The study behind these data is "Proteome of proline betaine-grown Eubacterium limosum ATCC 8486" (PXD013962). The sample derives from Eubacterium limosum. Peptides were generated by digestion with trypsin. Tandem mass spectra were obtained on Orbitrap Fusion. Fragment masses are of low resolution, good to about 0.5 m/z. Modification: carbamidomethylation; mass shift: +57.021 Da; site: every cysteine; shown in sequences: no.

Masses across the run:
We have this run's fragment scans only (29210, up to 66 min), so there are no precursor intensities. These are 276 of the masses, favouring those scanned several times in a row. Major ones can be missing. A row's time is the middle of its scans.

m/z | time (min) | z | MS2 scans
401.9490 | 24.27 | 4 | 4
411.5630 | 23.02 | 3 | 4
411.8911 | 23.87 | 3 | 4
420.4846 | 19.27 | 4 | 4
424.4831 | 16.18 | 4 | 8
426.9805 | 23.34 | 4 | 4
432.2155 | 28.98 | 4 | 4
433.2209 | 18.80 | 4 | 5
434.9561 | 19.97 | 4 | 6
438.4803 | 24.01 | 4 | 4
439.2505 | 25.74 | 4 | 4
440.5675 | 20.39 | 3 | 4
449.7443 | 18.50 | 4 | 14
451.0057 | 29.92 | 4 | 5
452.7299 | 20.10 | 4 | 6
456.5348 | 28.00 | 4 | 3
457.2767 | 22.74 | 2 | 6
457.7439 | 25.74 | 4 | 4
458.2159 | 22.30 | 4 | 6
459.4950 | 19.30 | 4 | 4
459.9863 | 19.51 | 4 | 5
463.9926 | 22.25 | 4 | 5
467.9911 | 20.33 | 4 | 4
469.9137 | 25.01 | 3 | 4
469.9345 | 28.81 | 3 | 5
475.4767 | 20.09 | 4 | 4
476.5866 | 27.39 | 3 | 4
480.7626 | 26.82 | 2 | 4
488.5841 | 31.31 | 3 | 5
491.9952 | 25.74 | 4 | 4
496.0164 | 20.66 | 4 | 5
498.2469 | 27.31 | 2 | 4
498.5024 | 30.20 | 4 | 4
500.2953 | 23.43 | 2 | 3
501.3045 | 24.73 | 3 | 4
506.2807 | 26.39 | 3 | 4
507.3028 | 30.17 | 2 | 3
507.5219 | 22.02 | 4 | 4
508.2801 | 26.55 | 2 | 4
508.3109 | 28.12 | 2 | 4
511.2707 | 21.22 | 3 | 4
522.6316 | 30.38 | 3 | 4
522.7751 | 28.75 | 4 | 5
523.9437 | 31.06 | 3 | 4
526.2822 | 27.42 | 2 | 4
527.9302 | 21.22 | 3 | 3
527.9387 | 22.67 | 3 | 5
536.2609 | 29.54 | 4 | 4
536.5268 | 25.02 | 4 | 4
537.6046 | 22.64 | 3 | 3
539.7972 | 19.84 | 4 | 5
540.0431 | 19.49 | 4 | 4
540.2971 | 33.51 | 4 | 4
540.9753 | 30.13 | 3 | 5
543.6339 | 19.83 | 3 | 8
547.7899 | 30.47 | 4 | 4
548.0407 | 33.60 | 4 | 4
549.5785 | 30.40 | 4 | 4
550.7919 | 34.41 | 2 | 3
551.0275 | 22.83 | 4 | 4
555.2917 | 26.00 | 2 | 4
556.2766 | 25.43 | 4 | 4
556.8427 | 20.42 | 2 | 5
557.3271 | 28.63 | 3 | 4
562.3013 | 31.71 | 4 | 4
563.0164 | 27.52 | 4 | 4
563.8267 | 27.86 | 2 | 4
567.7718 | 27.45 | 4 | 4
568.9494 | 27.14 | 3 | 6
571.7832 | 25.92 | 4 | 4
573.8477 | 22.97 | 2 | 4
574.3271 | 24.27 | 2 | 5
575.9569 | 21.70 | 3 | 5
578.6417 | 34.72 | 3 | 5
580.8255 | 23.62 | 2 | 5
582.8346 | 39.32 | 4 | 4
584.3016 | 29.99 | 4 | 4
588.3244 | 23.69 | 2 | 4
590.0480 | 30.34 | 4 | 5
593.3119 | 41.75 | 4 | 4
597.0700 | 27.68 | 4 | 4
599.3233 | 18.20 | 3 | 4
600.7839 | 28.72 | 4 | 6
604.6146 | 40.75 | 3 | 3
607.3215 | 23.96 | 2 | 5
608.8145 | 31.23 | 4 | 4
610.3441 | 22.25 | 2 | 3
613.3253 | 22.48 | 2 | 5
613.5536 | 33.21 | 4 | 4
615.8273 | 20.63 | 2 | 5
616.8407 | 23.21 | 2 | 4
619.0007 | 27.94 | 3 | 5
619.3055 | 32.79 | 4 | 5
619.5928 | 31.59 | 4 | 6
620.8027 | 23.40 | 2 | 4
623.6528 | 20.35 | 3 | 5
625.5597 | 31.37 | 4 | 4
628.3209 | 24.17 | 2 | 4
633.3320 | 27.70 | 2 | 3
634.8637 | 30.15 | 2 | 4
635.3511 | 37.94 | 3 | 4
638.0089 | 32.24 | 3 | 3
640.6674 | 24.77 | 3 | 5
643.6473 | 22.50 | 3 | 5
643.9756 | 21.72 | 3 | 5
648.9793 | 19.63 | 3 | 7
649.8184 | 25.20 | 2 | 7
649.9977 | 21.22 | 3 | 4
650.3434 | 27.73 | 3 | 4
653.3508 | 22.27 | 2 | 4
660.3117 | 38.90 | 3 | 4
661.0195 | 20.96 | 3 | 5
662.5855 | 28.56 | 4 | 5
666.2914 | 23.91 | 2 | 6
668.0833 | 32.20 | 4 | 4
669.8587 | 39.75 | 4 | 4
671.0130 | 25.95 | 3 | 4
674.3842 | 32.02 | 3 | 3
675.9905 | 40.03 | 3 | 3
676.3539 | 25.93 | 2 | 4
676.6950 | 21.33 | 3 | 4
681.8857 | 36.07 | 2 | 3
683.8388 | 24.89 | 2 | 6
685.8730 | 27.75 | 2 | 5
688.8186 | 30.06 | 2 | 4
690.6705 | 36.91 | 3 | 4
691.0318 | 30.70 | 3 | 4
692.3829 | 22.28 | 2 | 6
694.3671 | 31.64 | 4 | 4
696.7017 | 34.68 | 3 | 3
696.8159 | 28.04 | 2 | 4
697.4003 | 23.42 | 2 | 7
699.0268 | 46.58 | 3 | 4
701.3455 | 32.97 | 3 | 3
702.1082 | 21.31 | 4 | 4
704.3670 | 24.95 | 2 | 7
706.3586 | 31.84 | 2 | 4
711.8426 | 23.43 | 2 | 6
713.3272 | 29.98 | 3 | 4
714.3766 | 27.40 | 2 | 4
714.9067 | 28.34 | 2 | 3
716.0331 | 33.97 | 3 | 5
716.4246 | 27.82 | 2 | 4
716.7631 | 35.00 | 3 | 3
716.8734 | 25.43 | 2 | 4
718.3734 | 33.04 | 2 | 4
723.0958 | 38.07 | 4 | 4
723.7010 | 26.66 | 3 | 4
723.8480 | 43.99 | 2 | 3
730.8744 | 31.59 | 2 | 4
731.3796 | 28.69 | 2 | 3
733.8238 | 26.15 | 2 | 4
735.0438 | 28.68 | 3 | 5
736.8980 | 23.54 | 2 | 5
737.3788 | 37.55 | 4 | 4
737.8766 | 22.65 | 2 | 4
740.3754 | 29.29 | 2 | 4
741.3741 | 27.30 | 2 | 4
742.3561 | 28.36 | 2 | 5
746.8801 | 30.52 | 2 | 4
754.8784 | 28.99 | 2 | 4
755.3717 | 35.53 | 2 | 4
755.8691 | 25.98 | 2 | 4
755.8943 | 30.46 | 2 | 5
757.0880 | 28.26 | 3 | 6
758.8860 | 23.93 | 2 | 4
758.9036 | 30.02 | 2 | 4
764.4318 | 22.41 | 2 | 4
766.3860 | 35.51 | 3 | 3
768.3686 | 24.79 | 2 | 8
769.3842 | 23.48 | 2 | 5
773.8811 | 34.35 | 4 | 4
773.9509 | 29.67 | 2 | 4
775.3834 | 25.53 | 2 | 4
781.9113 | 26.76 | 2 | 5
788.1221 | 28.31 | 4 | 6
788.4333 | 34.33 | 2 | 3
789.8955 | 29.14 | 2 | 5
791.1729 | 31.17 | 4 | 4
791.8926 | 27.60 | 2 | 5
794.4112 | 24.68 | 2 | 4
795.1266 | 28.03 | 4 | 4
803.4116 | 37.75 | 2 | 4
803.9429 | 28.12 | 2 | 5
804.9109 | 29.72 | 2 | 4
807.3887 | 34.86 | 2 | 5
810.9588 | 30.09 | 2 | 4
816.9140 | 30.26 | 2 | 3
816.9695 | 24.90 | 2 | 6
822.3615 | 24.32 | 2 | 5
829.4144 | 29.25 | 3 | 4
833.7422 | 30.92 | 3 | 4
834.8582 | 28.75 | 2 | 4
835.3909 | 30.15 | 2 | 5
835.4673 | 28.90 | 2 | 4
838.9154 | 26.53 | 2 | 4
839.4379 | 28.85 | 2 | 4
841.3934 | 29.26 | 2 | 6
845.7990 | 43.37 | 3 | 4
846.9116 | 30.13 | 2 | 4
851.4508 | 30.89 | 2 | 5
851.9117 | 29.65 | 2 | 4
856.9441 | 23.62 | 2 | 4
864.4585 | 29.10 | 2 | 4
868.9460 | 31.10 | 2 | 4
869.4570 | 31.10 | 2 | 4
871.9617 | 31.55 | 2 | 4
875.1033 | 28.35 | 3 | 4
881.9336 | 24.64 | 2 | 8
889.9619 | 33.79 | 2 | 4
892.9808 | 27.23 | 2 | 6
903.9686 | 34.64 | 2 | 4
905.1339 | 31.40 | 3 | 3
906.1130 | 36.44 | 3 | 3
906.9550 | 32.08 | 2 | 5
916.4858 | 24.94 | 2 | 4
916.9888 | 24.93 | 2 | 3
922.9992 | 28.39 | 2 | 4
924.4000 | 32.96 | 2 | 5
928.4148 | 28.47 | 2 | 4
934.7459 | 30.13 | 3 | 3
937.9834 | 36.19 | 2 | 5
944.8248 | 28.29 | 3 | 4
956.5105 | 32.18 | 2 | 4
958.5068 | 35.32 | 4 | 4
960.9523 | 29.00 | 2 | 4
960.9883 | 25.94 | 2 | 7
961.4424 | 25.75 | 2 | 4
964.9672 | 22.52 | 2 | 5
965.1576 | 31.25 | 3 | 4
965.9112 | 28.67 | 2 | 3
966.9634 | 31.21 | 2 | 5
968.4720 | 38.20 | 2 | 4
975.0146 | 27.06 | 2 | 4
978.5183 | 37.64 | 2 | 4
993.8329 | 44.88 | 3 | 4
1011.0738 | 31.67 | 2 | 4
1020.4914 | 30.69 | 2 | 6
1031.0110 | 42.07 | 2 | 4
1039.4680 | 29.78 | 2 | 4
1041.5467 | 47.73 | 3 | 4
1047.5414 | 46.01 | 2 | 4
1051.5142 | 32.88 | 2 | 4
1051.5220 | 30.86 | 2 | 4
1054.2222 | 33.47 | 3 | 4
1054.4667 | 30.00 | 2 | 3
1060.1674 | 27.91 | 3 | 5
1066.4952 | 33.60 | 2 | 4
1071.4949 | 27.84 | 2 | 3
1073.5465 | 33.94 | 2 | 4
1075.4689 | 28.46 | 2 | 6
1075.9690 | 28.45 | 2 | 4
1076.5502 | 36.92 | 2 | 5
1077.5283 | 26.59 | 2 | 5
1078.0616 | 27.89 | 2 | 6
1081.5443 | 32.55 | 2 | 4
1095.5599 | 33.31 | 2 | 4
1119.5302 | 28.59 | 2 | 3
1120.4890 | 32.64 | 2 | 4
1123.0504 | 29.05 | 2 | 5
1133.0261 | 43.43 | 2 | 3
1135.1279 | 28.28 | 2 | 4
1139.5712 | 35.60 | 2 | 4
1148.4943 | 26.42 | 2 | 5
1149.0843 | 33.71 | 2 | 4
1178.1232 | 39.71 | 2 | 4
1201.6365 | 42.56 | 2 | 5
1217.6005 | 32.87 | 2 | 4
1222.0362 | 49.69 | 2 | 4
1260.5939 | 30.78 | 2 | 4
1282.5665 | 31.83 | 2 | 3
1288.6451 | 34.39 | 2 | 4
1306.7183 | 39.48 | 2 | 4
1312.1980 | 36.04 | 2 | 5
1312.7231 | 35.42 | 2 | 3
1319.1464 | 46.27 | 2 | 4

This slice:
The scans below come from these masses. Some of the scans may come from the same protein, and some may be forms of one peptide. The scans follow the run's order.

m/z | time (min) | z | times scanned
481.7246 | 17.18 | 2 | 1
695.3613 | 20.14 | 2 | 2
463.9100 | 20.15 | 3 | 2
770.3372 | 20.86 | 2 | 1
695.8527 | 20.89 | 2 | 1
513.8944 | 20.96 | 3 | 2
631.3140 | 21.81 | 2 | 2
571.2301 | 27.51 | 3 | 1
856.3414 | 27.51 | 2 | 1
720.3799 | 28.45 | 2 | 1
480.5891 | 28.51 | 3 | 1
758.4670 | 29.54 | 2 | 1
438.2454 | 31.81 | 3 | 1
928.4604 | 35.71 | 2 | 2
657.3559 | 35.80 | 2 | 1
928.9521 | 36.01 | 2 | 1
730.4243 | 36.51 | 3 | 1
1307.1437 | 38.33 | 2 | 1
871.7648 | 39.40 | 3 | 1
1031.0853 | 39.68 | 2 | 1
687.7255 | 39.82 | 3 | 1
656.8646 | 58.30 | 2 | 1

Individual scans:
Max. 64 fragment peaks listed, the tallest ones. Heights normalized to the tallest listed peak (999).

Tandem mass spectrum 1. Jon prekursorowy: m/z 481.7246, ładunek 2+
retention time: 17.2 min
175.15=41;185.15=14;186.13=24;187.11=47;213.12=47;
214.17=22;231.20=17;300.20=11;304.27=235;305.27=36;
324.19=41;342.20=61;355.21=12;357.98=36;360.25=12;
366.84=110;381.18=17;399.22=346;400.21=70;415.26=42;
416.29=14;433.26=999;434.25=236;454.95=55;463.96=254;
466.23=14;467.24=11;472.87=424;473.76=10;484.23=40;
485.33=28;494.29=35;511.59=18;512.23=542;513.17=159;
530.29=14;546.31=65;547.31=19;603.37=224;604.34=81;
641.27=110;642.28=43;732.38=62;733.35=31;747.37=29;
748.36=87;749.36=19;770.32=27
Best hit: ETEGLEER - almost certain
From: Argininosuccinate synthase (argG, A0A1H0N1J3)
Interpreted peaks: 175.15 (y1) | 213.12 (b2-H2O) | 304.27 (y2) | 342.20 (b3-H2O) | 366.84 (y6++) | 399.22 (b4-H2O) | 415.26 (y3-H2O) | 433.26 (y3) | 434.25 (y3 isotope) | 472.87 (prec-H2O++) | 512.23 (b5-H2O) | 513.17 (b5-H2O isotope) | 530.29 (b5) | 546.31 (y4) | 547.31 (y4 isotope) | 603.37 (y5) | 604.34 (y5 isotope) | 641.27 (b6-H2O) | 642.28 (b6-H2O isotope) | 732.38 (y6) | 733.35 (y6 isotope) | 770.32 (b7-H2O)

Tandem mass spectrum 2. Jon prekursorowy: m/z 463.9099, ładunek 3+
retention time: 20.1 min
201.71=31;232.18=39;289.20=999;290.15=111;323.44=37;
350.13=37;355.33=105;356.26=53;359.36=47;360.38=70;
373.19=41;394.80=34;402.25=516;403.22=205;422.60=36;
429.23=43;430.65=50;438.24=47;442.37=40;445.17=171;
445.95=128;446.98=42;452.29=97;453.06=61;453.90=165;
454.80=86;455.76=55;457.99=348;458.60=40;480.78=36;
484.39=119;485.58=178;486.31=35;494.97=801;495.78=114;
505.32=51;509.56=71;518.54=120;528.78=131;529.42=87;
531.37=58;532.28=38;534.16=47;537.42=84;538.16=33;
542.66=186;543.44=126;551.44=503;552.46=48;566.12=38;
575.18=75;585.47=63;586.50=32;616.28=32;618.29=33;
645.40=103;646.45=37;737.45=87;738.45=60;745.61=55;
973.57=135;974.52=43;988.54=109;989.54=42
Best hit: KILETCNEIGGR - almost certain
From: Argininosuccinate synthase (argG, A0A1H0N1J3)
Interpreted peaks: 201.71 (y4++) | 232.18 (y2) | 289.20 (y3) | 323.44 (y6++) | 355.33 (b3) | 402.25 (y4) | 453.90 (y8++) | 457.99 (prec-H2O+++) | 484.39 (b4) | 494.97 (b8++) | 518.54 (y9++) | 531.37 (y5) | 551.44 (b9++) | 585.47 (b5) | 586.50 (b5 isotope) | 645.40 (y6) | 646.45 (y6 isotope) | 988.54 (b8) | 989.54 (b8 isotope)

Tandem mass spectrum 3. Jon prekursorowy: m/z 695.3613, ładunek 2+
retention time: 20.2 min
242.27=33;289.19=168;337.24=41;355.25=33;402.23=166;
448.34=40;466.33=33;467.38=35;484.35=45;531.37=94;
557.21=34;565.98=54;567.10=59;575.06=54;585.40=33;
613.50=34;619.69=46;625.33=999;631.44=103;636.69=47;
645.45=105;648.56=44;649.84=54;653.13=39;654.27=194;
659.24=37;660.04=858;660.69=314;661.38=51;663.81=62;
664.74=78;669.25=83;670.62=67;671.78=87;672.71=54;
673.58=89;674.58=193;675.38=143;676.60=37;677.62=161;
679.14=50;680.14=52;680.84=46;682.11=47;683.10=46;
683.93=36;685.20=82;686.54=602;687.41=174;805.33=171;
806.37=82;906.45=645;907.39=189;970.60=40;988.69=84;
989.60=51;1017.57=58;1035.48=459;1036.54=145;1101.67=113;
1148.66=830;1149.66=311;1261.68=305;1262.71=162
The same neutral mass as scan 2, at another charge and at about the same time. The peaks in common include that scan's b3, b4, b5, b8, y3, y4, y5 and y6.
Best hit: KILETCNEIGGR - almost certain
From: Argininosuccinate synthase (argG, A0A1H0N1J3)
Interpreted peaks: 242.27 (b2) | 289.19 (y3) | 337.24 (b3-H2O) | 355.25 (b3) | 402.23 (y4) | 466.33 (b4-H2O) | 467.38 (b4-NH3) | 484.35 (b4) | 531.37 (y5) | 575.06 (y10++) | 585.40 (b5) | 631.44 (y11++) | 645.45 (y6) | 686.54 (prec-H2O++) | 805.33 (y7) | 806.37 (y7 isotope) | 906.45 (y8) | 907.39 (y8 isotope) | 970.60 (b8-H2O) | 988.69 (b8) | 989.60 (b8 isotope) | 1017.57 (y9-H2O) | 1035.48 (y9) | 1036.54 (y9 isotope) | 1101.67 (b9) | 1148.66 (y10) | 1149.66 (y10 isotope) | 1261.68 (y11) | 1262.71 (y11 isotope)

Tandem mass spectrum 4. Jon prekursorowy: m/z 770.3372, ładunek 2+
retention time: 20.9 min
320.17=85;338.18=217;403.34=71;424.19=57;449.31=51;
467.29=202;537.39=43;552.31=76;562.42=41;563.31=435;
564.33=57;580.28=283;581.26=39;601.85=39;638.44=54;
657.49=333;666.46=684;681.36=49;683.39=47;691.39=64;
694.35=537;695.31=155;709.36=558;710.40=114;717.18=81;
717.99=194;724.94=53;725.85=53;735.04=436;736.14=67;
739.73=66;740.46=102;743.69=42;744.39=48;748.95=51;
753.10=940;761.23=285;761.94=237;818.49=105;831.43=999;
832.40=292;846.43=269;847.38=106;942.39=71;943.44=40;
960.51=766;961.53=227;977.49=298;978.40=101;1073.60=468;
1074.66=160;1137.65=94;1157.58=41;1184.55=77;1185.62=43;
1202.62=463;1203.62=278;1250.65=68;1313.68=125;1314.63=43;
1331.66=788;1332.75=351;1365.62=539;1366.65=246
Best hit: AHEELEHMCLDR - almost certain
From: Argininosuccinate synthase (argG, A0A1H0N1J3)
Interpreted peaks: 320.17 (b3-H2O) | 338.18 (b3) | 403.34 (y3) | 449.31 (b4-H2O) | 467.29 (b4) | 537.39 (y8++) | 552.31 (a5) | 562.42 (b5-H2O) | 563.31 (y4) | 564.33 (y4 isotope) | 580.28 (b5) | 581.26 (b5 isotope) | 601.85 (y9++) | 666.46 (y10++) | 681.36 (a6) | 683.39 (b11++) | 691.39 (b6-H2O) | 694.35 (y5) | 695.31 (y5 isotope) | 709.36 (b6) | 710.40 (b6 isotope) | 735.04 (y11++) | 761.23 (prec-H2O++) | 831.43 (y6) | 832.40 (y6 isotope) | 846.43 (b7) | 847.38 (b7 isotope) | 942.39 (y7-H2O) | 960.51 (y7) | 961.53 (y7 isotope) | 977.49 (b8) | 978.40 (b8 isotope) | 1073.60 (y8) | 1074.66 (y8 isotope) | 1137.65 (b9) | 1184.55 (y9-H2O) | 1202.62 (y9) | 1203.62 (y9 isotope) | 1250.65 (b10) | 1313.68 (y10-H2O) | 1331.66 (y10) | 1332.75 (y10 isotope) | 1365.62 (b11) | 1366.65 (b11 isotope)

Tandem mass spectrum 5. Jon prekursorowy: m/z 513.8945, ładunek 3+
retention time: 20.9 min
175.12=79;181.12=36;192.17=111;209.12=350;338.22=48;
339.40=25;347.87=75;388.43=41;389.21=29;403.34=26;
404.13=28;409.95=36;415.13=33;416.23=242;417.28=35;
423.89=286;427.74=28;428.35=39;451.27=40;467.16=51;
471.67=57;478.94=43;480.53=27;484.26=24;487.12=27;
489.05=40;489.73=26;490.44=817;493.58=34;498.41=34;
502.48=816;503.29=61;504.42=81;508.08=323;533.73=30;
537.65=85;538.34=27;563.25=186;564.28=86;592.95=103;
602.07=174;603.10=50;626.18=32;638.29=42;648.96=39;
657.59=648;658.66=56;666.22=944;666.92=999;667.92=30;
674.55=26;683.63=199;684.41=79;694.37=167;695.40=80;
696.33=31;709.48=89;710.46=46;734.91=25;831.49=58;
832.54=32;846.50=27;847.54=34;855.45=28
Same neutral mass as scan 4, in a different charge state and at about the same time. Shared peaks include scan 4's y3, y4, y5, y6, y8++, y9++, y10++ and y11++.
Best hit: AHEELEHMCLDR - almost certain
From: Argininosuccinate synthase (argG, A0A1H0N1J3)
Interpreted peaks: 175.12 (y1) | 181.12 (a2) | 209.12 (b2) | 338.22 (b3) | 403.34 (y3) | 416.23 (y6++) | 423.89 (b7++) | 467.16 (b4) | 490.44 (y11+++) | 508.08 (prec-H2O+++) | 537.65 (y8++) | 563.25 (y4) | 564.28 (y4 isotope) | 592.95 (y9-H2O++) | 602.07 (y9++) | 666.22 (y10++) | 683.63 (b11++) | 694.37 (y5) | 695.40 (y5 isotope) | 709.48 (b6) | 710.46 (b6 isotope) | 734.91 (y11++) | 831.49 (y6) | 832.54 (y6 isotope) | 846.50 (b7)

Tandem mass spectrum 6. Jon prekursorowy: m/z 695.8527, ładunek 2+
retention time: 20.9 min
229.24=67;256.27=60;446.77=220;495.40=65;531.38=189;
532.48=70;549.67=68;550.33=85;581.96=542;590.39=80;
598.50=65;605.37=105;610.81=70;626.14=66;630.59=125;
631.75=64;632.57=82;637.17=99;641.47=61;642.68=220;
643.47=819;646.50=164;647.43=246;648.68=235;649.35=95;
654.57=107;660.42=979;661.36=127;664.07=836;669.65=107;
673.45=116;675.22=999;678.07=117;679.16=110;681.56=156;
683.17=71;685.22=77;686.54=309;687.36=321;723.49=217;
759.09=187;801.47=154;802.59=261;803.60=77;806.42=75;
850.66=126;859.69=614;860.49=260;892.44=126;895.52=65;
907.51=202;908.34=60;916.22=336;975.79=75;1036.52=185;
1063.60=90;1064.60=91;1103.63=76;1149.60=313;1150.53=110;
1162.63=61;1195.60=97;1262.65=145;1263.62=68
Best hit: KILETCN(+0.98)EIGGR - highly likely
From: Argininosuccinate synthase (argG, A0A1H0N1J3)
Interpreted peaks: 495.40 (b8++) | 531.38 (y5) | 532.48 (y5 isotope) | 646.50 (y6) | 686.54 (prec-H2O++) | 806.42 (y7) | 860.49 (b7) | 907.51 (y8) | 908.34 (y8 isotope) | 1036.52 (y9) | 1149.60 (y10) | 1150.53 (y10 isotope) | 1262.65 (y11) | 1263.62 (y11 isotope)

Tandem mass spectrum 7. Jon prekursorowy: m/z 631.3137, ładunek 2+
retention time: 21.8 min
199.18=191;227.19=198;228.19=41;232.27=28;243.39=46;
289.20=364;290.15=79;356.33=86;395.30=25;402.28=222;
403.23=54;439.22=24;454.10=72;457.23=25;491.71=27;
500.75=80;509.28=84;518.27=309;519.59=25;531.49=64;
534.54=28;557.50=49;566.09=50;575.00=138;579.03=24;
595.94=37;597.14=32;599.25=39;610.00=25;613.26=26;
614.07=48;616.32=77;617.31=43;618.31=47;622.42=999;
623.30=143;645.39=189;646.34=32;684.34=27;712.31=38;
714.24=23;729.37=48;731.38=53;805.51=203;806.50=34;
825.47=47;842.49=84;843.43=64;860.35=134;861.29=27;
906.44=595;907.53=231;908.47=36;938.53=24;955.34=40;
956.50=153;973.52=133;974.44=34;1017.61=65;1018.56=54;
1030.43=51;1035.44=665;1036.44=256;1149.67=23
Against scan 2, the neutral mass is about 128.10 Da lighter. Recurring here: scan 2's y2, y3, y4, y6 and y9++. Moved by the same mass: that scan's b3 to 227.19 (b2 here), b4 to 356.33 (b3 here), b5 to 457.23 (b4 here), b8 to 860.35 (b7 here).
Best hit: ILETCNEIGGR - almost certain
From: Argininosuccinate synthase (argG, A0A1H0N1J3)
Interpreted peaks: 199.18 (a2) | 227.19 (b2) | 232.27 (y2) | 289.20 (y3) | 356.33 (b3) | 402.28 (y4) | 439.22 (b4-H2O) | 457.23 (b4) | 509.28 (y9-H2O++) | 518.27 (y9++) | 575.00 (y10++) | 599.25 (b5-H2O) | 617.31 (b5) | 622.42 (prec-H2O++) | 645.39 (y6) | 646.34 (y6 isotope) | 731.38 (b6) | 805.51 (y7) | 806.50 (y7 isotope) | 842.49 (b7-H2O) | 860.35 (b7) | 861.29 (b7 isotope) | 906.44 (y8) | 907.53 (y8 isotope) | 956.50 (b8-NH3) | 973.52 (b8) | 974.44 (b8 isotope) | 1030.43 (b9) | 1035.44 (y9) | 1036.44 (y9 isotope)

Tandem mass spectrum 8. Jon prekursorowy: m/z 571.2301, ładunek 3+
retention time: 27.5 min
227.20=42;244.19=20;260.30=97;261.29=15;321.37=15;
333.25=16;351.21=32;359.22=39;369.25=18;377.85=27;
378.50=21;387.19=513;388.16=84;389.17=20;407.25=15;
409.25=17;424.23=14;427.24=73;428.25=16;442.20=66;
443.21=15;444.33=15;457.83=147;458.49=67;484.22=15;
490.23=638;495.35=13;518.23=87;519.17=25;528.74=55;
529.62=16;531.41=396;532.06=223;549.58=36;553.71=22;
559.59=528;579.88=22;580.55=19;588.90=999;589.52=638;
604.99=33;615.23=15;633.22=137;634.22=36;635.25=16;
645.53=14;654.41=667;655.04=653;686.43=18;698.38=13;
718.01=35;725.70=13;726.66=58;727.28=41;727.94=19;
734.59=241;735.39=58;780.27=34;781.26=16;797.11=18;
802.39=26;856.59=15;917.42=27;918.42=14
Best hit: EDCMDFCIEHDIK - almost certain
From: Argininosuccinate synthase (argG, A0A1H0N1J3)
Interpreted peaks: 227.20 (b2-H2O) | 260.30 (y2) | 377.85 (y6++) | 387.19 (b3-H2O or y9-H2O+++) | 457.83 (y7++) | 490.23 (y11+++) | 518.23 (b4-H2O) | 519.17 (b4-H2O isotope) | 531.41 (y8++) | 588.90 (y9++) | 633.22 (b5-H2O) | 634.22 (b5-H2O isotope) | 654.41 (y10++) | 726.66 (b11++) | 734.59 (y11++) | 780.27 (b6-H2O) | 781.26 (b6-H2O isotope)

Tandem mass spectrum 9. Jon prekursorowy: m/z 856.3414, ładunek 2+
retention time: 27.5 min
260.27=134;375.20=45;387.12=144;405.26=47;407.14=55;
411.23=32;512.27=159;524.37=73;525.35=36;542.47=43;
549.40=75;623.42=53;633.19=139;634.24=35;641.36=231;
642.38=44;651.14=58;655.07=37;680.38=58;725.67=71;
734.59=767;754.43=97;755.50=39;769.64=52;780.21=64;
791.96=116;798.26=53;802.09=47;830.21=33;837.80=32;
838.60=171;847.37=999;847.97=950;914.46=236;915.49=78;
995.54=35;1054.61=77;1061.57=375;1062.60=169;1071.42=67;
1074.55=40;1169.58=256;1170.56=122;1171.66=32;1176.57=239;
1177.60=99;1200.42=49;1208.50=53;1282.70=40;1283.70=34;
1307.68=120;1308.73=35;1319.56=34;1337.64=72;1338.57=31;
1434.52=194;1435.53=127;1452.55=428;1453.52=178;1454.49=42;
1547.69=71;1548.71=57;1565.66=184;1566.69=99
Best hit: EDCMDFCIEHDIK - almost certain
From: Argininosuccinate synthase (argG, A0A1H0N1J3)
Interpreted peaks: 260.27 (y2) | 375.20 (y3) | 387.12 (b3-H2O) | 405.26 (b3) | 512.27 (y4) | 633.19 (b5-H2O) | 641.36 (y5) | 642.38 (y5 isotope) | 651.14 (b5) | 734.59 (y11++) | 754.43 (y6) | 755.50 (y6 isotope) | 780.21 (b6-H2O) | 791.96 (y12++) | 798.26 (b6) | 847.37 (prec-H2O++) | 914.46 (y7) | 915.49 (y7 isotope) | 1061.57 (y8) | 1062.60 (y8 isotope) | 1071.42 (b8) | 1176.57 (y9) | 1177.60 (y9 isotope) | 1200.42 (b9) | 1307.68 (y10) | 1308.73 (y10 isotope) | 1319.56 (b10-H2O) | 1337.64 (b10) | 1338.57 (b10 isotope) | 1434.52 (b11-H2O) | 1435.53 (b11-H2O isotope) | 1452.55 (b11) | 1453.52 (b11 isotope) | 1547.69 (b12-H2O) | 1548.71 (b12-H2O isotope) | 1565.66 (b12) | 1566.69 (b12 isotope)

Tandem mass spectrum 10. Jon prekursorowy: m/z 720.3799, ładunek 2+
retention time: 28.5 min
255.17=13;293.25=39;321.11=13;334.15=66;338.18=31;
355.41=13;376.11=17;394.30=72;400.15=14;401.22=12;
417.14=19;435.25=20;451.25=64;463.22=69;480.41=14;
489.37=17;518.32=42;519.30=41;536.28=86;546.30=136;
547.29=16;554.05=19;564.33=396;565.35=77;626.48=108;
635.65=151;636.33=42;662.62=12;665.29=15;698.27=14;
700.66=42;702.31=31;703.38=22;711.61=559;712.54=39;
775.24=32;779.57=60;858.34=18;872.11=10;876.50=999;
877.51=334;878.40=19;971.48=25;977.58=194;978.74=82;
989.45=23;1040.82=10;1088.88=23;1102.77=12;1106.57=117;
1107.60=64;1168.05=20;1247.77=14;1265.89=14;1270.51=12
Best hit: GIYETPGGTILYR - almost certain
From: Argininosuccinate synthase (argG, A0A1H0N1J3)
Interpreted peaks: 334.15 (b3) | 338.18 (y2) | 435.25 (a4) | 451.25 (y3) | 463.22 (b4) | 536.28 (a5) | 546.30 (b5-H2O or y4-H2O) | 564.33 (y4) | 565.35 (y4 isotope) | 626.48 (y11-H2O++) | 635.65 (y11++) | 711.61 (prec-H2O++) | 775.24 (b8) | 779.57 (y7) | 876.50 (y8) | 877.51 (y8 isotope) | 971.48 (b10-H2O) | 977.58 (y9) | 978.74 (y9 isotope) | 989.45 (b10) | 1106.57 (y10) | 1107.60 (y10 isotope)

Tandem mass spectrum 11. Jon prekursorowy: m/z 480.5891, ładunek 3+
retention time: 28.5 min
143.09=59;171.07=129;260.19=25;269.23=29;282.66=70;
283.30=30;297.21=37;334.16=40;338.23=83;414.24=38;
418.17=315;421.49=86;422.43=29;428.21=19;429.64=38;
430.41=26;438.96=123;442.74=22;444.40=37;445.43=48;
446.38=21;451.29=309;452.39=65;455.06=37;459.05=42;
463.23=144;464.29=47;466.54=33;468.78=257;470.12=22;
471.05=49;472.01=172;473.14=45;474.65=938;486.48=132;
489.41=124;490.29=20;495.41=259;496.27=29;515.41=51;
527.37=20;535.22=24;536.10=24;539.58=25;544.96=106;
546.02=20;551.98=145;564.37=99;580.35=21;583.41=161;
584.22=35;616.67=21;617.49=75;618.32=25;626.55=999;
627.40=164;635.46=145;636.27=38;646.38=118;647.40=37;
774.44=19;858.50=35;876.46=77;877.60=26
The same neutral mass as scan 10, in a different charge state and at about the same time. Recurring here: that scan's b3, b4, y2, y3, y4 and y11++.
Best hit: GIYETPGGTILYR - almost certain
From: Argininosuccinate synthase (argG, A0A1H0N1J3)
Interpreted peaks: 143.09 (a2) | 171.07 (b2) | 334.16 (b3) | 338.23 (y2) | 438.96 (y8++ or b9++) | 451.29 (y3) | 452.39 (y3 isotope) | 463.23 (b4) | 464.29 (b4 isotope) | 474.65 (prec-H2O+++) | 486.48 (b10-H2O++) | 489.41 (y9++) | 495.41 (b10++) | 544.96 (y10-H2O++) | 551.98 (b11++) | 564.37 (y4) | 626.55 (y11-H2O++) | 635.46 (y11++)

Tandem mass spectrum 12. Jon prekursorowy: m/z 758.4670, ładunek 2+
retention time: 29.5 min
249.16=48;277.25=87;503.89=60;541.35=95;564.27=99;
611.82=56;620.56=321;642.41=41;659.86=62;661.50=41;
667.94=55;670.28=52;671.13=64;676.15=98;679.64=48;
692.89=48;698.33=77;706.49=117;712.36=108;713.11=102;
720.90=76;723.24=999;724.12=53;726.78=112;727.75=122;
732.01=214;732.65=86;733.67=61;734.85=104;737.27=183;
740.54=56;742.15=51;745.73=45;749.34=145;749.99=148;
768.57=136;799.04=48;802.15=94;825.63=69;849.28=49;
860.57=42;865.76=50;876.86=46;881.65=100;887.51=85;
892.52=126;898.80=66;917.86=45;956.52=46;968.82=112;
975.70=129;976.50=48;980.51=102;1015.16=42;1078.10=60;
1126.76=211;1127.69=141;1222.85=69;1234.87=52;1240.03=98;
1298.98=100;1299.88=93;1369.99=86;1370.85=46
Best hit: YLLGTSLARPLIAK - almost certain
From: Argininosuccinate synthase (argG, A0A1H0N1J3)
Interpreted peaks: 249.16 (a2) | 277.25 (b2) | 541.35 (y5) | 564.27 (y11++) | 620.56 (y12++) | 679.64 (y6-H2O) | 749.34 (prec-H2O++) | 768.57 (y7) | 881.65 (y8) | 968.82 (y9) | 975.70 (b9) | 976.50 (b9 isotope) | 1126.76 (y11) | 1127.69 (y11 isotope) | 1222.85 (y12-NH3) | 1240.03 (y12) | 1298.98 (b12) | 1299.88 (b12 isotope) | 1369.99 (b13) | 1370.85 (b13 isotope)

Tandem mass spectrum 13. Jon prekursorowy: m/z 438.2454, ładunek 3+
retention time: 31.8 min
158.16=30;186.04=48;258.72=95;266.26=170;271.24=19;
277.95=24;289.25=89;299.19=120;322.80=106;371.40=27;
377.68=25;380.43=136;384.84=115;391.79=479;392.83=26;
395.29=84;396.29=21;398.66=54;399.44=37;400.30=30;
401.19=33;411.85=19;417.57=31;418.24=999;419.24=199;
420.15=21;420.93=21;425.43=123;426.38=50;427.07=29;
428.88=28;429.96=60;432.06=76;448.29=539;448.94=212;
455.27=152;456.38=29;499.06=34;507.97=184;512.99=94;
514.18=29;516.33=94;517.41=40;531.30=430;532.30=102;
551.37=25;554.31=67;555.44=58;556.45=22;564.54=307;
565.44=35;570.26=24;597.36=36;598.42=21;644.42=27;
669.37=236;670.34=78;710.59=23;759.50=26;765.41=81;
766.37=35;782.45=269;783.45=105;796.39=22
Best hit: NAIGVVDLIENR - almost certain
From: Argininosuccinate synthase (argG, A0A1H0N1J3)
Interpreted peaks: 186.04 (b2) | 266.26 (y4++) | 289.25 (y2) | 299.19 (b3) | 322.80 (y5++) | 380.43 (y6++) | 391.79 (b8++) | 401.19 (y3-NH3) | 418.24 (y3) | 419.24 (y3 isotope) | 448.29 (b9++) | 455.27 (b5) | 456.38 (b5 isotope) | 507.97 (y9++) | 512.99 (b10++) | 531.30 (y4) | 532.30 (y4 isotope) | 554.31 (b6) | 564.54 (y10++) | 644.42 (y5) | 669.37 (b7) | 670.34 (b7 isotope) | 759.50 (y6) | 765.41 (b8-NH3) | 766.37 (b8-NH3 isotope) | 782.45 (b8) | 783.45 (b8 isotope)

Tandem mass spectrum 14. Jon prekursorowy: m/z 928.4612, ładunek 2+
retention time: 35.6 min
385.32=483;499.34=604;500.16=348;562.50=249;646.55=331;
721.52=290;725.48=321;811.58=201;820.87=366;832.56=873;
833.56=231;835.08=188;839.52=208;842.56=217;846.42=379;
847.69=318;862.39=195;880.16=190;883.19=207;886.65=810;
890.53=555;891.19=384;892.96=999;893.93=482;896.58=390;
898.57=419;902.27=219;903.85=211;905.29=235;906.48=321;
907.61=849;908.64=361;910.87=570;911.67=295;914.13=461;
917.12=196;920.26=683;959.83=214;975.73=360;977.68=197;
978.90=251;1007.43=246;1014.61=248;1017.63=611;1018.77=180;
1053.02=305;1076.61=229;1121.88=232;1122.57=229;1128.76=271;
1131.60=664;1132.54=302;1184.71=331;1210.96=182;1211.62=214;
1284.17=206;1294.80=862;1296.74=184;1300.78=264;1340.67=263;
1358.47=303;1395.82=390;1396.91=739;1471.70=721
Best hit: FAEITYNGQWFNPLR - almost certain
From: Argininosuccinate synthase (argG, A0A1H0N1J3)
Interpreted peaks: 385.32 (y3) | 499.34 (y4) | 562.50 (b5) | 646.55 (y5) | 725.48 (b6) | 832.56 (y6) | 833.56 (y6 isotope) | 839.52 (b7) | 896.58 (b8) | 1007.43 (b9-NH3) | 1017.63 (y8) | 1018.77 (y8 isotope) | 1131.60 (y9) | 1132.54 (y9 isotope) | 1294.80 (y10) | 1340.67 (b11-NH3) | 1395.82 (y11) | 1471.70 (b12)

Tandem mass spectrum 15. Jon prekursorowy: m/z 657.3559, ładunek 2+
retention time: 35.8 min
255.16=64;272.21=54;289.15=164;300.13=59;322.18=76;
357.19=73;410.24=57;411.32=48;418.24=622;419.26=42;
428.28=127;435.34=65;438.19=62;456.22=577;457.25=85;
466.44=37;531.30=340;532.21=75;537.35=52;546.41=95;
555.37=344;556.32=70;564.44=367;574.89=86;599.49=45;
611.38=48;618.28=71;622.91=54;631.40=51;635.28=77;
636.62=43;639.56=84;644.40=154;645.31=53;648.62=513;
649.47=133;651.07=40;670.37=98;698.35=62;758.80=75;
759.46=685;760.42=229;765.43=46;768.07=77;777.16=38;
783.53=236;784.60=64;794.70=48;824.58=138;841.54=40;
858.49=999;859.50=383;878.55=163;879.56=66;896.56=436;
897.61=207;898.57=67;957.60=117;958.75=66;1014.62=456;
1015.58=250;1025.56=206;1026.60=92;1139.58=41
Relative to scan 13, this peptide measures about 0.98 Da heavier. The peaks in common include scan 13's y2, y3, y4, y5, y6 and y10++.
Best hit: N(+0.98)AIGVVDLIENR - almost certain
From: Argininosuccinate synthase (argG, A0A1H0N1J3)
Interpreted peaks: 289.15 (y2) | 300.13 (b3) | 357.19 (b4) | 418.24 (y3) | 419.26 (y3 isotope) | 428.28 (a5) | 438.19 (b5-H2O) | 456.22 (b5) | 457.25 (b5 isotope) | 531.30 (y4) | 532.21 (y4 isotope) | 537.35 (b6-H2O) | 555.37 (b6) | 556.32 (b6 isotope) | 564.44 (y10++) | 644.40 (y5) | 645.31 (y5 isotope) | 648.62 (prec-H2O++) | 670.37 (b7) | 759.46 (y6) | 760.42 (y6 isotope) | 765.43 (b8-H2O) | 783.53 (b8) | 784.60 (b8 isotope) | 841.54 (y7-NH3) | 858.49 (y7) | 859.50 (y7 isotope) | 878.55 (b9-H2O) | 896.56 (b9) | 897.61 (b9 isotope) | 957.60 (y8) | 958.75 (y8 isotope) | 1014.62 (y9) | 1015.58 (y9 isotope) | 1025.56 (b10) | 1026.60 (b10 isotope) | 1139.58 (b11)

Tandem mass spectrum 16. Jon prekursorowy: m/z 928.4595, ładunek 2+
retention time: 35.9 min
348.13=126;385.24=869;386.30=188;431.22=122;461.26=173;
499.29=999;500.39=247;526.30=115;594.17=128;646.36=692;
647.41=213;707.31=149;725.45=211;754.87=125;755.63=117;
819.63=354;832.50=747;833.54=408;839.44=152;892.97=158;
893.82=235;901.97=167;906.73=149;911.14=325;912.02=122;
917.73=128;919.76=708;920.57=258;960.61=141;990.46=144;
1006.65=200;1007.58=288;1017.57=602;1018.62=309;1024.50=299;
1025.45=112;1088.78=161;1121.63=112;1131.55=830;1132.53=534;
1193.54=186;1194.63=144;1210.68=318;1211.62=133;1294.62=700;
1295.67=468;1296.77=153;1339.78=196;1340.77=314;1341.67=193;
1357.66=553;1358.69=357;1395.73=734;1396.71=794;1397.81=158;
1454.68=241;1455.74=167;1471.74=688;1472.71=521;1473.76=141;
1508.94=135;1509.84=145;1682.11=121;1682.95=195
Same precursor as scan 14 and at about the same time. Shared peaks include scan 14's y3, y4, y5, y6, y8, y9, y10 and y11.
Best hit: FAEITYNGQWFNPLR - almost certain
From: Argininosuccinate synthase (argG, A0A1H0N1J3)
Interpreted peaks: 348.13 (b3) | 385.24 (y3) | 386.30 (y3 isotope) | 461.26 (b4) | 499.29 (y4) | 500.39 (y4 isotope) | 646.36 (y5) | 647.41 (y5 isotope) | 707.31 (b6-H2O) | 725.45 (b6) | 754.87 (y12++) | 819.63 (y13++) | 832.50 (y6) | 833.54 (y6 isotope) | 839.44 (b7) | 919.76 (prec-H2O++) | 960.61 (y7) | 1017.57 (y8) | 1018.62 (y8 isotope) | 1024.50 (b9) | 1025.45 (b9 isotope) | 1131.55 (y9) | 1132.53 (y9 isotope) | 1193.54 (b10-NH3) | 1194.63 (b10-NH3 isotope) | 1210.68 (b10) | 1211.62 (b10 isotope) | 1294.62 (y10) | 1295.67 (y10 isotope) | 1357.66 (b11) | 1358.69 (b11 isotope) | 1395.73 (y11) | 1396.71 (y11 isotope) | 1454.68 (b12-NH3) | 1455.74 (b12-NH3 isotope) | 1471.74 (b12) | 1472.71 (b12 isotope) | 1508.94 (y12) | 1509.84 (y12 isotope)

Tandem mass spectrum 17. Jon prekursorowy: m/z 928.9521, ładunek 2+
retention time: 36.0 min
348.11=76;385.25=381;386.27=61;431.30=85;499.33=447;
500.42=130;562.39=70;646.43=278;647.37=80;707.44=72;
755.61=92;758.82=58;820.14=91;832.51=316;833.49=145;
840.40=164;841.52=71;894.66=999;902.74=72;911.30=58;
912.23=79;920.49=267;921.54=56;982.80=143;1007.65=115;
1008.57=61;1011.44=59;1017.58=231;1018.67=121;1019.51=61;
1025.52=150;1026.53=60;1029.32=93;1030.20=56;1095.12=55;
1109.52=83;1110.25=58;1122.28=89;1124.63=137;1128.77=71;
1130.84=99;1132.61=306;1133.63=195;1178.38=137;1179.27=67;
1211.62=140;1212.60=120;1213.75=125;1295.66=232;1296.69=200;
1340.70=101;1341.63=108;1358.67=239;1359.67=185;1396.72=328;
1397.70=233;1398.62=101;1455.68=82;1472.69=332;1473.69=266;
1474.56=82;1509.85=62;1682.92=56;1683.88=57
Compared with scan 14, this peptide measures about 0.98 Da heavier. Recurring here: scan 14's b5, y3, y4, y5, y6 and y8.
Best hit: FAEITYN(+0.98)GQWFNPLR - almost certain
From: Argininosuccinate synthase (argG, A0A1H0N1J3)
Interpreted peaks: 348.11 (b3) | 385.25 (y3) | 386.27 (y3 isotope) | 499.33 (y4) | 500.42 (y4 isotope) | 562.39 (b5) | 646.43 (y5) | 647.37 (y5 isotope) | 707.44 (b6-H2O) | 755.61 (y12++) | 820.14 (y13++) | 832.51 (y6) | 833.49 (y6 isotope) | 840.40 (b7) | 841.52 (b7 isotope) | 1017.58 (y8) | 1018.67 (y8 isotope) | 1025.52 (b9) | 1026.53 (b9 isotope) | 1132.61 (y9) | 1133.63 (y9 isotope) | 1211.62 (b10) | 1212.60 (b10 isotope) | 1295.66 (y10) | 1296.69 (y10 isotope) | 1340.70 (b11-H2O) | 1341.63 (b11-NH3) | 1358.67 (b11) | 1359.67 (b11 isotope) | 1396.72 (y11) | 1397.70 (y11 isotope) | 1455.68 (b12-NH3) | 1472.69 (b12) | 1473.69 (b12 isotope) | 1509.85 (y12) | 1682.92 (b14) | 1683.88 (b14 isotope)

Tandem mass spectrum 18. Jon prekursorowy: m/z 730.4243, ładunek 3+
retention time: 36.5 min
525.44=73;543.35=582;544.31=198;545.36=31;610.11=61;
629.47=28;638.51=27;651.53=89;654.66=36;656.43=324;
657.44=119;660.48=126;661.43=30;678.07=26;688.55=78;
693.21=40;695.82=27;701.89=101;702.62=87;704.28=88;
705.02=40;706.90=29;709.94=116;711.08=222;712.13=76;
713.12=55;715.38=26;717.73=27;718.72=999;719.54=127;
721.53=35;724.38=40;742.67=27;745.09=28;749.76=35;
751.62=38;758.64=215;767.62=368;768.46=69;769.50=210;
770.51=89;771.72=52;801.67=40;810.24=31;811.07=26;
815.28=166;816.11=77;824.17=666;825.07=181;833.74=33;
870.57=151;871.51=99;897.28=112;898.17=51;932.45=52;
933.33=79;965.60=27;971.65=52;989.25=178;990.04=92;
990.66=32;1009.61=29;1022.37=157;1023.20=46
Best hit: KVILAYSGGLDTTTIIPWLK - highly likely
From: Argininosuccinate synthase (argG, A0A1H0N1J3)
Interpreted peaks: 525.44 (b5) | 543.35 (y4) | 544.31 (y4 isotope) | 656.43 (y5) | 657.44 (y5 isotope) | 660.48 (b13++ or a6) | 688.55 (b6) | 701.89 (b14-H2O++) | 711.08 (b14++) | 758.64 (b15-H2O++ or b7-NH3) | 767.62 (b15++) | 769.50 (y6) | 770.51 (y6 isotope) | 824.17 (b16++) | 870.57 (y7) | 971.65 (y8) | 1022.37 (b19++ or y19-H2O++)

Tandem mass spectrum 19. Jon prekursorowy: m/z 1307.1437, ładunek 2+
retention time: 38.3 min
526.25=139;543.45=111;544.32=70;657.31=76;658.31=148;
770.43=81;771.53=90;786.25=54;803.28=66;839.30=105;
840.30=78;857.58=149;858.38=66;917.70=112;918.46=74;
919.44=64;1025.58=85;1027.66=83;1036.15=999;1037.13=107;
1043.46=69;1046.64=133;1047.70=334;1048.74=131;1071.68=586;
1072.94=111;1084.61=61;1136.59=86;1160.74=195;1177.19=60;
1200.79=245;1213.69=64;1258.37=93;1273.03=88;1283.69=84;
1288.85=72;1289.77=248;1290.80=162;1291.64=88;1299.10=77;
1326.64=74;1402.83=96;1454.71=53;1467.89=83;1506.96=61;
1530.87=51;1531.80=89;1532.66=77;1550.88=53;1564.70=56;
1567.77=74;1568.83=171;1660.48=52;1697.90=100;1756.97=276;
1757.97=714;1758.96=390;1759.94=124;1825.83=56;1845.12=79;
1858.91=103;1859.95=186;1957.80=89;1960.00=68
Best hit: TLEEAPDTPEEIEIEFLNGEPIK - highly likely
From: Argininosuccinate synthase (argG, A0A1H0N1J3)
Interpreted peaks: 543.45 (y5) | 770.43 (y7) | 857.58 (b8) | 858.38 (b8 isotope) | 917.70 (y8) | 1046.64 (y9) | 1288.85 (y11) | 1454.71 (b13) | 1530.87 (y13) | 1550.88 (b14-NH3) | 1567.77 (b14) | 1756.97 (y15) | 1825.83 (b16-H2O)

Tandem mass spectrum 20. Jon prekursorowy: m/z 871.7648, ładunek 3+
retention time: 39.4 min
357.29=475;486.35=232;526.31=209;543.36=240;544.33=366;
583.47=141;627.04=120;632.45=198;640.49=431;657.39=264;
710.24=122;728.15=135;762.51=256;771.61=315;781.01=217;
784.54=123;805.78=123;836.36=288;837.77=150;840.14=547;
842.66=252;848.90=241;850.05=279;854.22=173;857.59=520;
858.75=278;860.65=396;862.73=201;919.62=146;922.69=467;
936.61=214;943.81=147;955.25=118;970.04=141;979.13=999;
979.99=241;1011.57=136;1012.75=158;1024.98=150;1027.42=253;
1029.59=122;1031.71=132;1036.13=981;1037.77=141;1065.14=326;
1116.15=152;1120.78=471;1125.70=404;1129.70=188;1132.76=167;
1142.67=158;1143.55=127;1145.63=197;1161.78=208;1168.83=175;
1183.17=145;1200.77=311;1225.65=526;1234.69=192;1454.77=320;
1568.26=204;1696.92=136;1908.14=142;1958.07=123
The same neutral mass as scan 19, in a different charge state. The peaks in common include that scan's b8, b13 and y5.
Best hit: TLEEAPDTPEEIEIEFLNGEPIK - highly likely
From: Argininosuccinate synthase (argG, A0A1H0N1J3)
Interpreted peaks: 357.29 (y3) | 486.35 (y4) | 526.31 (b5-H2O or y5-NH3) | 543.36 (y5) | 544.33 (b5) | 657.39 (y6) | 728.15 (b13++) | 784.54 (b14++) | 840.14 (b15-H2O++) | 848.90 (b15++) | 857.59 (b8) | 858.75 (b8 isotope) | 922.69 (b16++) | 970.04 (b17-H2O++) | 979.13 (b17++) | 1029.59 (y9-NH3) | 1142.67 (y10-NH3) | 1143.55 (y10-NH3 isotope) | 1168.83 (b21-H2O++) | 1454.77 (b13) | 1696.92 (b15)

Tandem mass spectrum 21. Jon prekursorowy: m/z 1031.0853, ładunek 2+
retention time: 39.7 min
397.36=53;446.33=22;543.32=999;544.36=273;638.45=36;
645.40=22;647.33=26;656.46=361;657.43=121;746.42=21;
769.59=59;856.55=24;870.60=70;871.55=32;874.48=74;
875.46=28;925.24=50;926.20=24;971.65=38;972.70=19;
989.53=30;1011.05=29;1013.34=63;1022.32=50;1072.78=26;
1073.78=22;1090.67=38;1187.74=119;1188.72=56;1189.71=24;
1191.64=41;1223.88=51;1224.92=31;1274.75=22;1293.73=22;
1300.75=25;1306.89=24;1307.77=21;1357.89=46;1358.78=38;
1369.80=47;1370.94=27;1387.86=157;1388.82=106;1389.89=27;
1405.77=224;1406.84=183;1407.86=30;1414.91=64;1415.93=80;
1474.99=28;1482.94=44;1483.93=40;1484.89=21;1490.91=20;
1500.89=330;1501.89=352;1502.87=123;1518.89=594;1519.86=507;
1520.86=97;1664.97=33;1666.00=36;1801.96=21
Relative to scan 18, the neutral mass is about 128.10 Da lighter. Recurring here: that scan's y4, y5, y6 and y7. Shifted by that mass: that scan's b5 to 397.36 (b4 here).
Best hit: VILAYSGGLDTTTIIPWLK - almost certain
From: Argininosuccinate synthase (argG, A0A1H0N1J3)
Interpreted peaks: 397.36 (b4) | 446.33 (y3) | 543.32 (y4) | 544.36 (y4 isotope) | 638.45 (y5-H2O) | 647.33 (b6) | 656.46 (y5) | 657.43 (y5 isotope) | 769.59 (y6) | 856.55 (b9-H2O) | 870.60 (y7) | 871.55 (y7 isotope) | 874.48 (b9) | 875.46 (b9 isotope) | 925.24 (y17++) | 989.53 (b10) | 1022.32 (prec-H2O++) | 1072.78 (y9) | 1073.78 (y9 isotope) | 1090.67 (b11) | 1187.74 (y10) | 1188.72 (y10 isotope) | 1191.64 (b12) | 1274.75 (b13-H2O) | 1300.75 (y11) | 1357.89 (y12) | 1358.78 (y12 isotope) | 1387.86 (b14-H2O) | 1388.82 (b14-H2O isotope) | 1405.77 (b14) | 1406.84 (b14 isotope) | 1414.91 (y13) | 1490.91 (a15) | 1500.89 (b15-H2O) | 1501.89 (y14) | 1502.87 (y14 isotope) | 1518.89 (b15) | 1519.86 (b15 isotope) | 1664.97 (y15) | 1666.00 (y15 isotope) | 1801.96 (b17)

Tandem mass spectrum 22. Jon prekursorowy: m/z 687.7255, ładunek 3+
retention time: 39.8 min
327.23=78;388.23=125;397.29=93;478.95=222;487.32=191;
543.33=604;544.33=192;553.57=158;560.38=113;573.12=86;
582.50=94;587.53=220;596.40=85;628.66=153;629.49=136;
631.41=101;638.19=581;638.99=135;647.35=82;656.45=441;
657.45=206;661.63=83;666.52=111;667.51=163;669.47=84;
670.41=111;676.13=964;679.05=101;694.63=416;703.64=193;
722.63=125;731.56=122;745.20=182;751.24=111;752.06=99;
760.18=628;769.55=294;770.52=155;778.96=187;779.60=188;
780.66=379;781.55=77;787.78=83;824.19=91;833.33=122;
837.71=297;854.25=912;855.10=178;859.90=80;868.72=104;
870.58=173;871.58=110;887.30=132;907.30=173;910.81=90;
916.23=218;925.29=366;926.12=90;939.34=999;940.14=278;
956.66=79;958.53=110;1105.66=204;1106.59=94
The same neutral mass as scan 21, at another charge and at about the same time. The peaks in common include scan 21's b4, b6, y4, y5, y6, y7 and y17++.
Best hit: VILAYSGGLDTTTIIPWLK - almost certain
From: Argininosuccinate synthase (argG, A0A1H0N1J3)
Interpreted peaks: 397.29 (b4) | 543.33 (y4) | 544.33 (y4 isotope) | 560.38 (b5) | 587.53 (b12-H2O++) | 596.40 (b12++) | 647.35 (b6) | 656.45 (y5) | 657.45 (y5 isotope) | 694.63 (b14-H2O++) | 703.64 (b14++) | 760.18 (b15++) | 769.55 (y6) | 770.52 (y6 isotope) | 833.33 (y15++) | 868.72 (y16++) | 870.58 (y7) | 871.58 (y7 isotope) | 925.29 (y17++)

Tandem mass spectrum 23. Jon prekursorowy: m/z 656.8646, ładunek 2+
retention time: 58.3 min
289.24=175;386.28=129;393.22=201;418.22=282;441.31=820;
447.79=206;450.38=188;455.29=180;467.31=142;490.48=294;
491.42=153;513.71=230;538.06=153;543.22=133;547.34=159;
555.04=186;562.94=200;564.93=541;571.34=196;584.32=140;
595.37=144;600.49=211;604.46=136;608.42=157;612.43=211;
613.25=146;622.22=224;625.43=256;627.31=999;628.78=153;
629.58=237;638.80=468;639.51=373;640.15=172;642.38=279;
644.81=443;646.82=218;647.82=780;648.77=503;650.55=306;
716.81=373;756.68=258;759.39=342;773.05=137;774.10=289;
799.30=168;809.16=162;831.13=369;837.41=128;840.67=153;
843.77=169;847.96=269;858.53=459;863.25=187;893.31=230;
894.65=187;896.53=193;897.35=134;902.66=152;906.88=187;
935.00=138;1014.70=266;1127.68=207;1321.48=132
Same neutral mass as scan 13, in a different charge state, but 26 min later. Recurring here: scan 13's b5, y2, y3 and y6.
Best hit: NAIGVVDLIENR - almost certain
From: Argininosuccinate synthase (argG, A0A1H0N1J3)
Interpreted peaks: 289.24 (y2) | 418.22 (y3) | 455.29 (b5) | 647.82 (prec-H2O++) | 759.39 (y6) | 858.53 (y7) | 1014.70 (y9) | 1127.68 (y10)

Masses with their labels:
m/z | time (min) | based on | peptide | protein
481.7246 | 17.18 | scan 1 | ETEGLEER | argG
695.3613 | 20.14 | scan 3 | KILETCNEIGGR | argG
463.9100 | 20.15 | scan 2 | KILETCNEIGGR | argG
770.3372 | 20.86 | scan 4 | AHEELEHMCLDR | argG
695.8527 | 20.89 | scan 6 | KILETCN(+0.98)EIGGR | argG
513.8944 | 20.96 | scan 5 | AHEELEHMCLDR | argG
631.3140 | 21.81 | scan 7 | ILETCNEIGGR | argG
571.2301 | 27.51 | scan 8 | EDCMDFCIEHDIK | argG
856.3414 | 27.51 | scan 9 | EDCMDFCIEHDIK | argG
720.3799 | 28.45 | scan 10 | GIYETPGGTILYR | argG
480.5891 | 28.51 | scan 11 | GIYETPGGTILYR | argG
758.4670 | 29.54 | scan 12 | YLLGTSLARPLIAK | argG
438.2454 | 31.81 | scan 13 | NAIGVVDLIENR | argG
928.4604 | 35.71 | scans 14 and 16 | FAEITYNGQWFNPLR | argG
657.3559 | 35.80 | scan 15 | N(+0.98)AIGVVDLIENR | argG
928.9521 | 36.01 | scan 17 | FAEITYN(+0.98)GQWFNPLR | argG
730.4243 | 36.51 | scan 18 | KVILAYSGGLDTTTIIPWLK | argG
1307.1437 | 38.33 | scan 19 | TLEEAPDTPEEIEIEFLNGEPIK | argG
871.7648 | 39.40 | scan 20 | TLEEAPDTPEEIEIEFLNGEPIK | argG
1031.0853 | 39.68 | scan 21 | VILAYSGGLDTTTIIPWLK | argG
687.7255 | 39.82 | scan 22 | VILAYSGGLDTTTIIPWLK | argG
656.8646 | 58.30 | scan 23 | NAIGVVDLIENR | argG

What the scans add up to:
- Scans 1, 2, 3, 4, 5, 6, 7, 8, 9, 10, 11, 12, 13, 14, 15, 16, 17, 18, 19, 20, 21, 22 and 23: 12 peptides of Argininosuccinate synthase (argG, A0A1H0N1J3). These scans cover residues 5-24, 43-50, 87-100, 154-166, 209-231, 241-264, 272-296 and 309-323 of its 413 residues.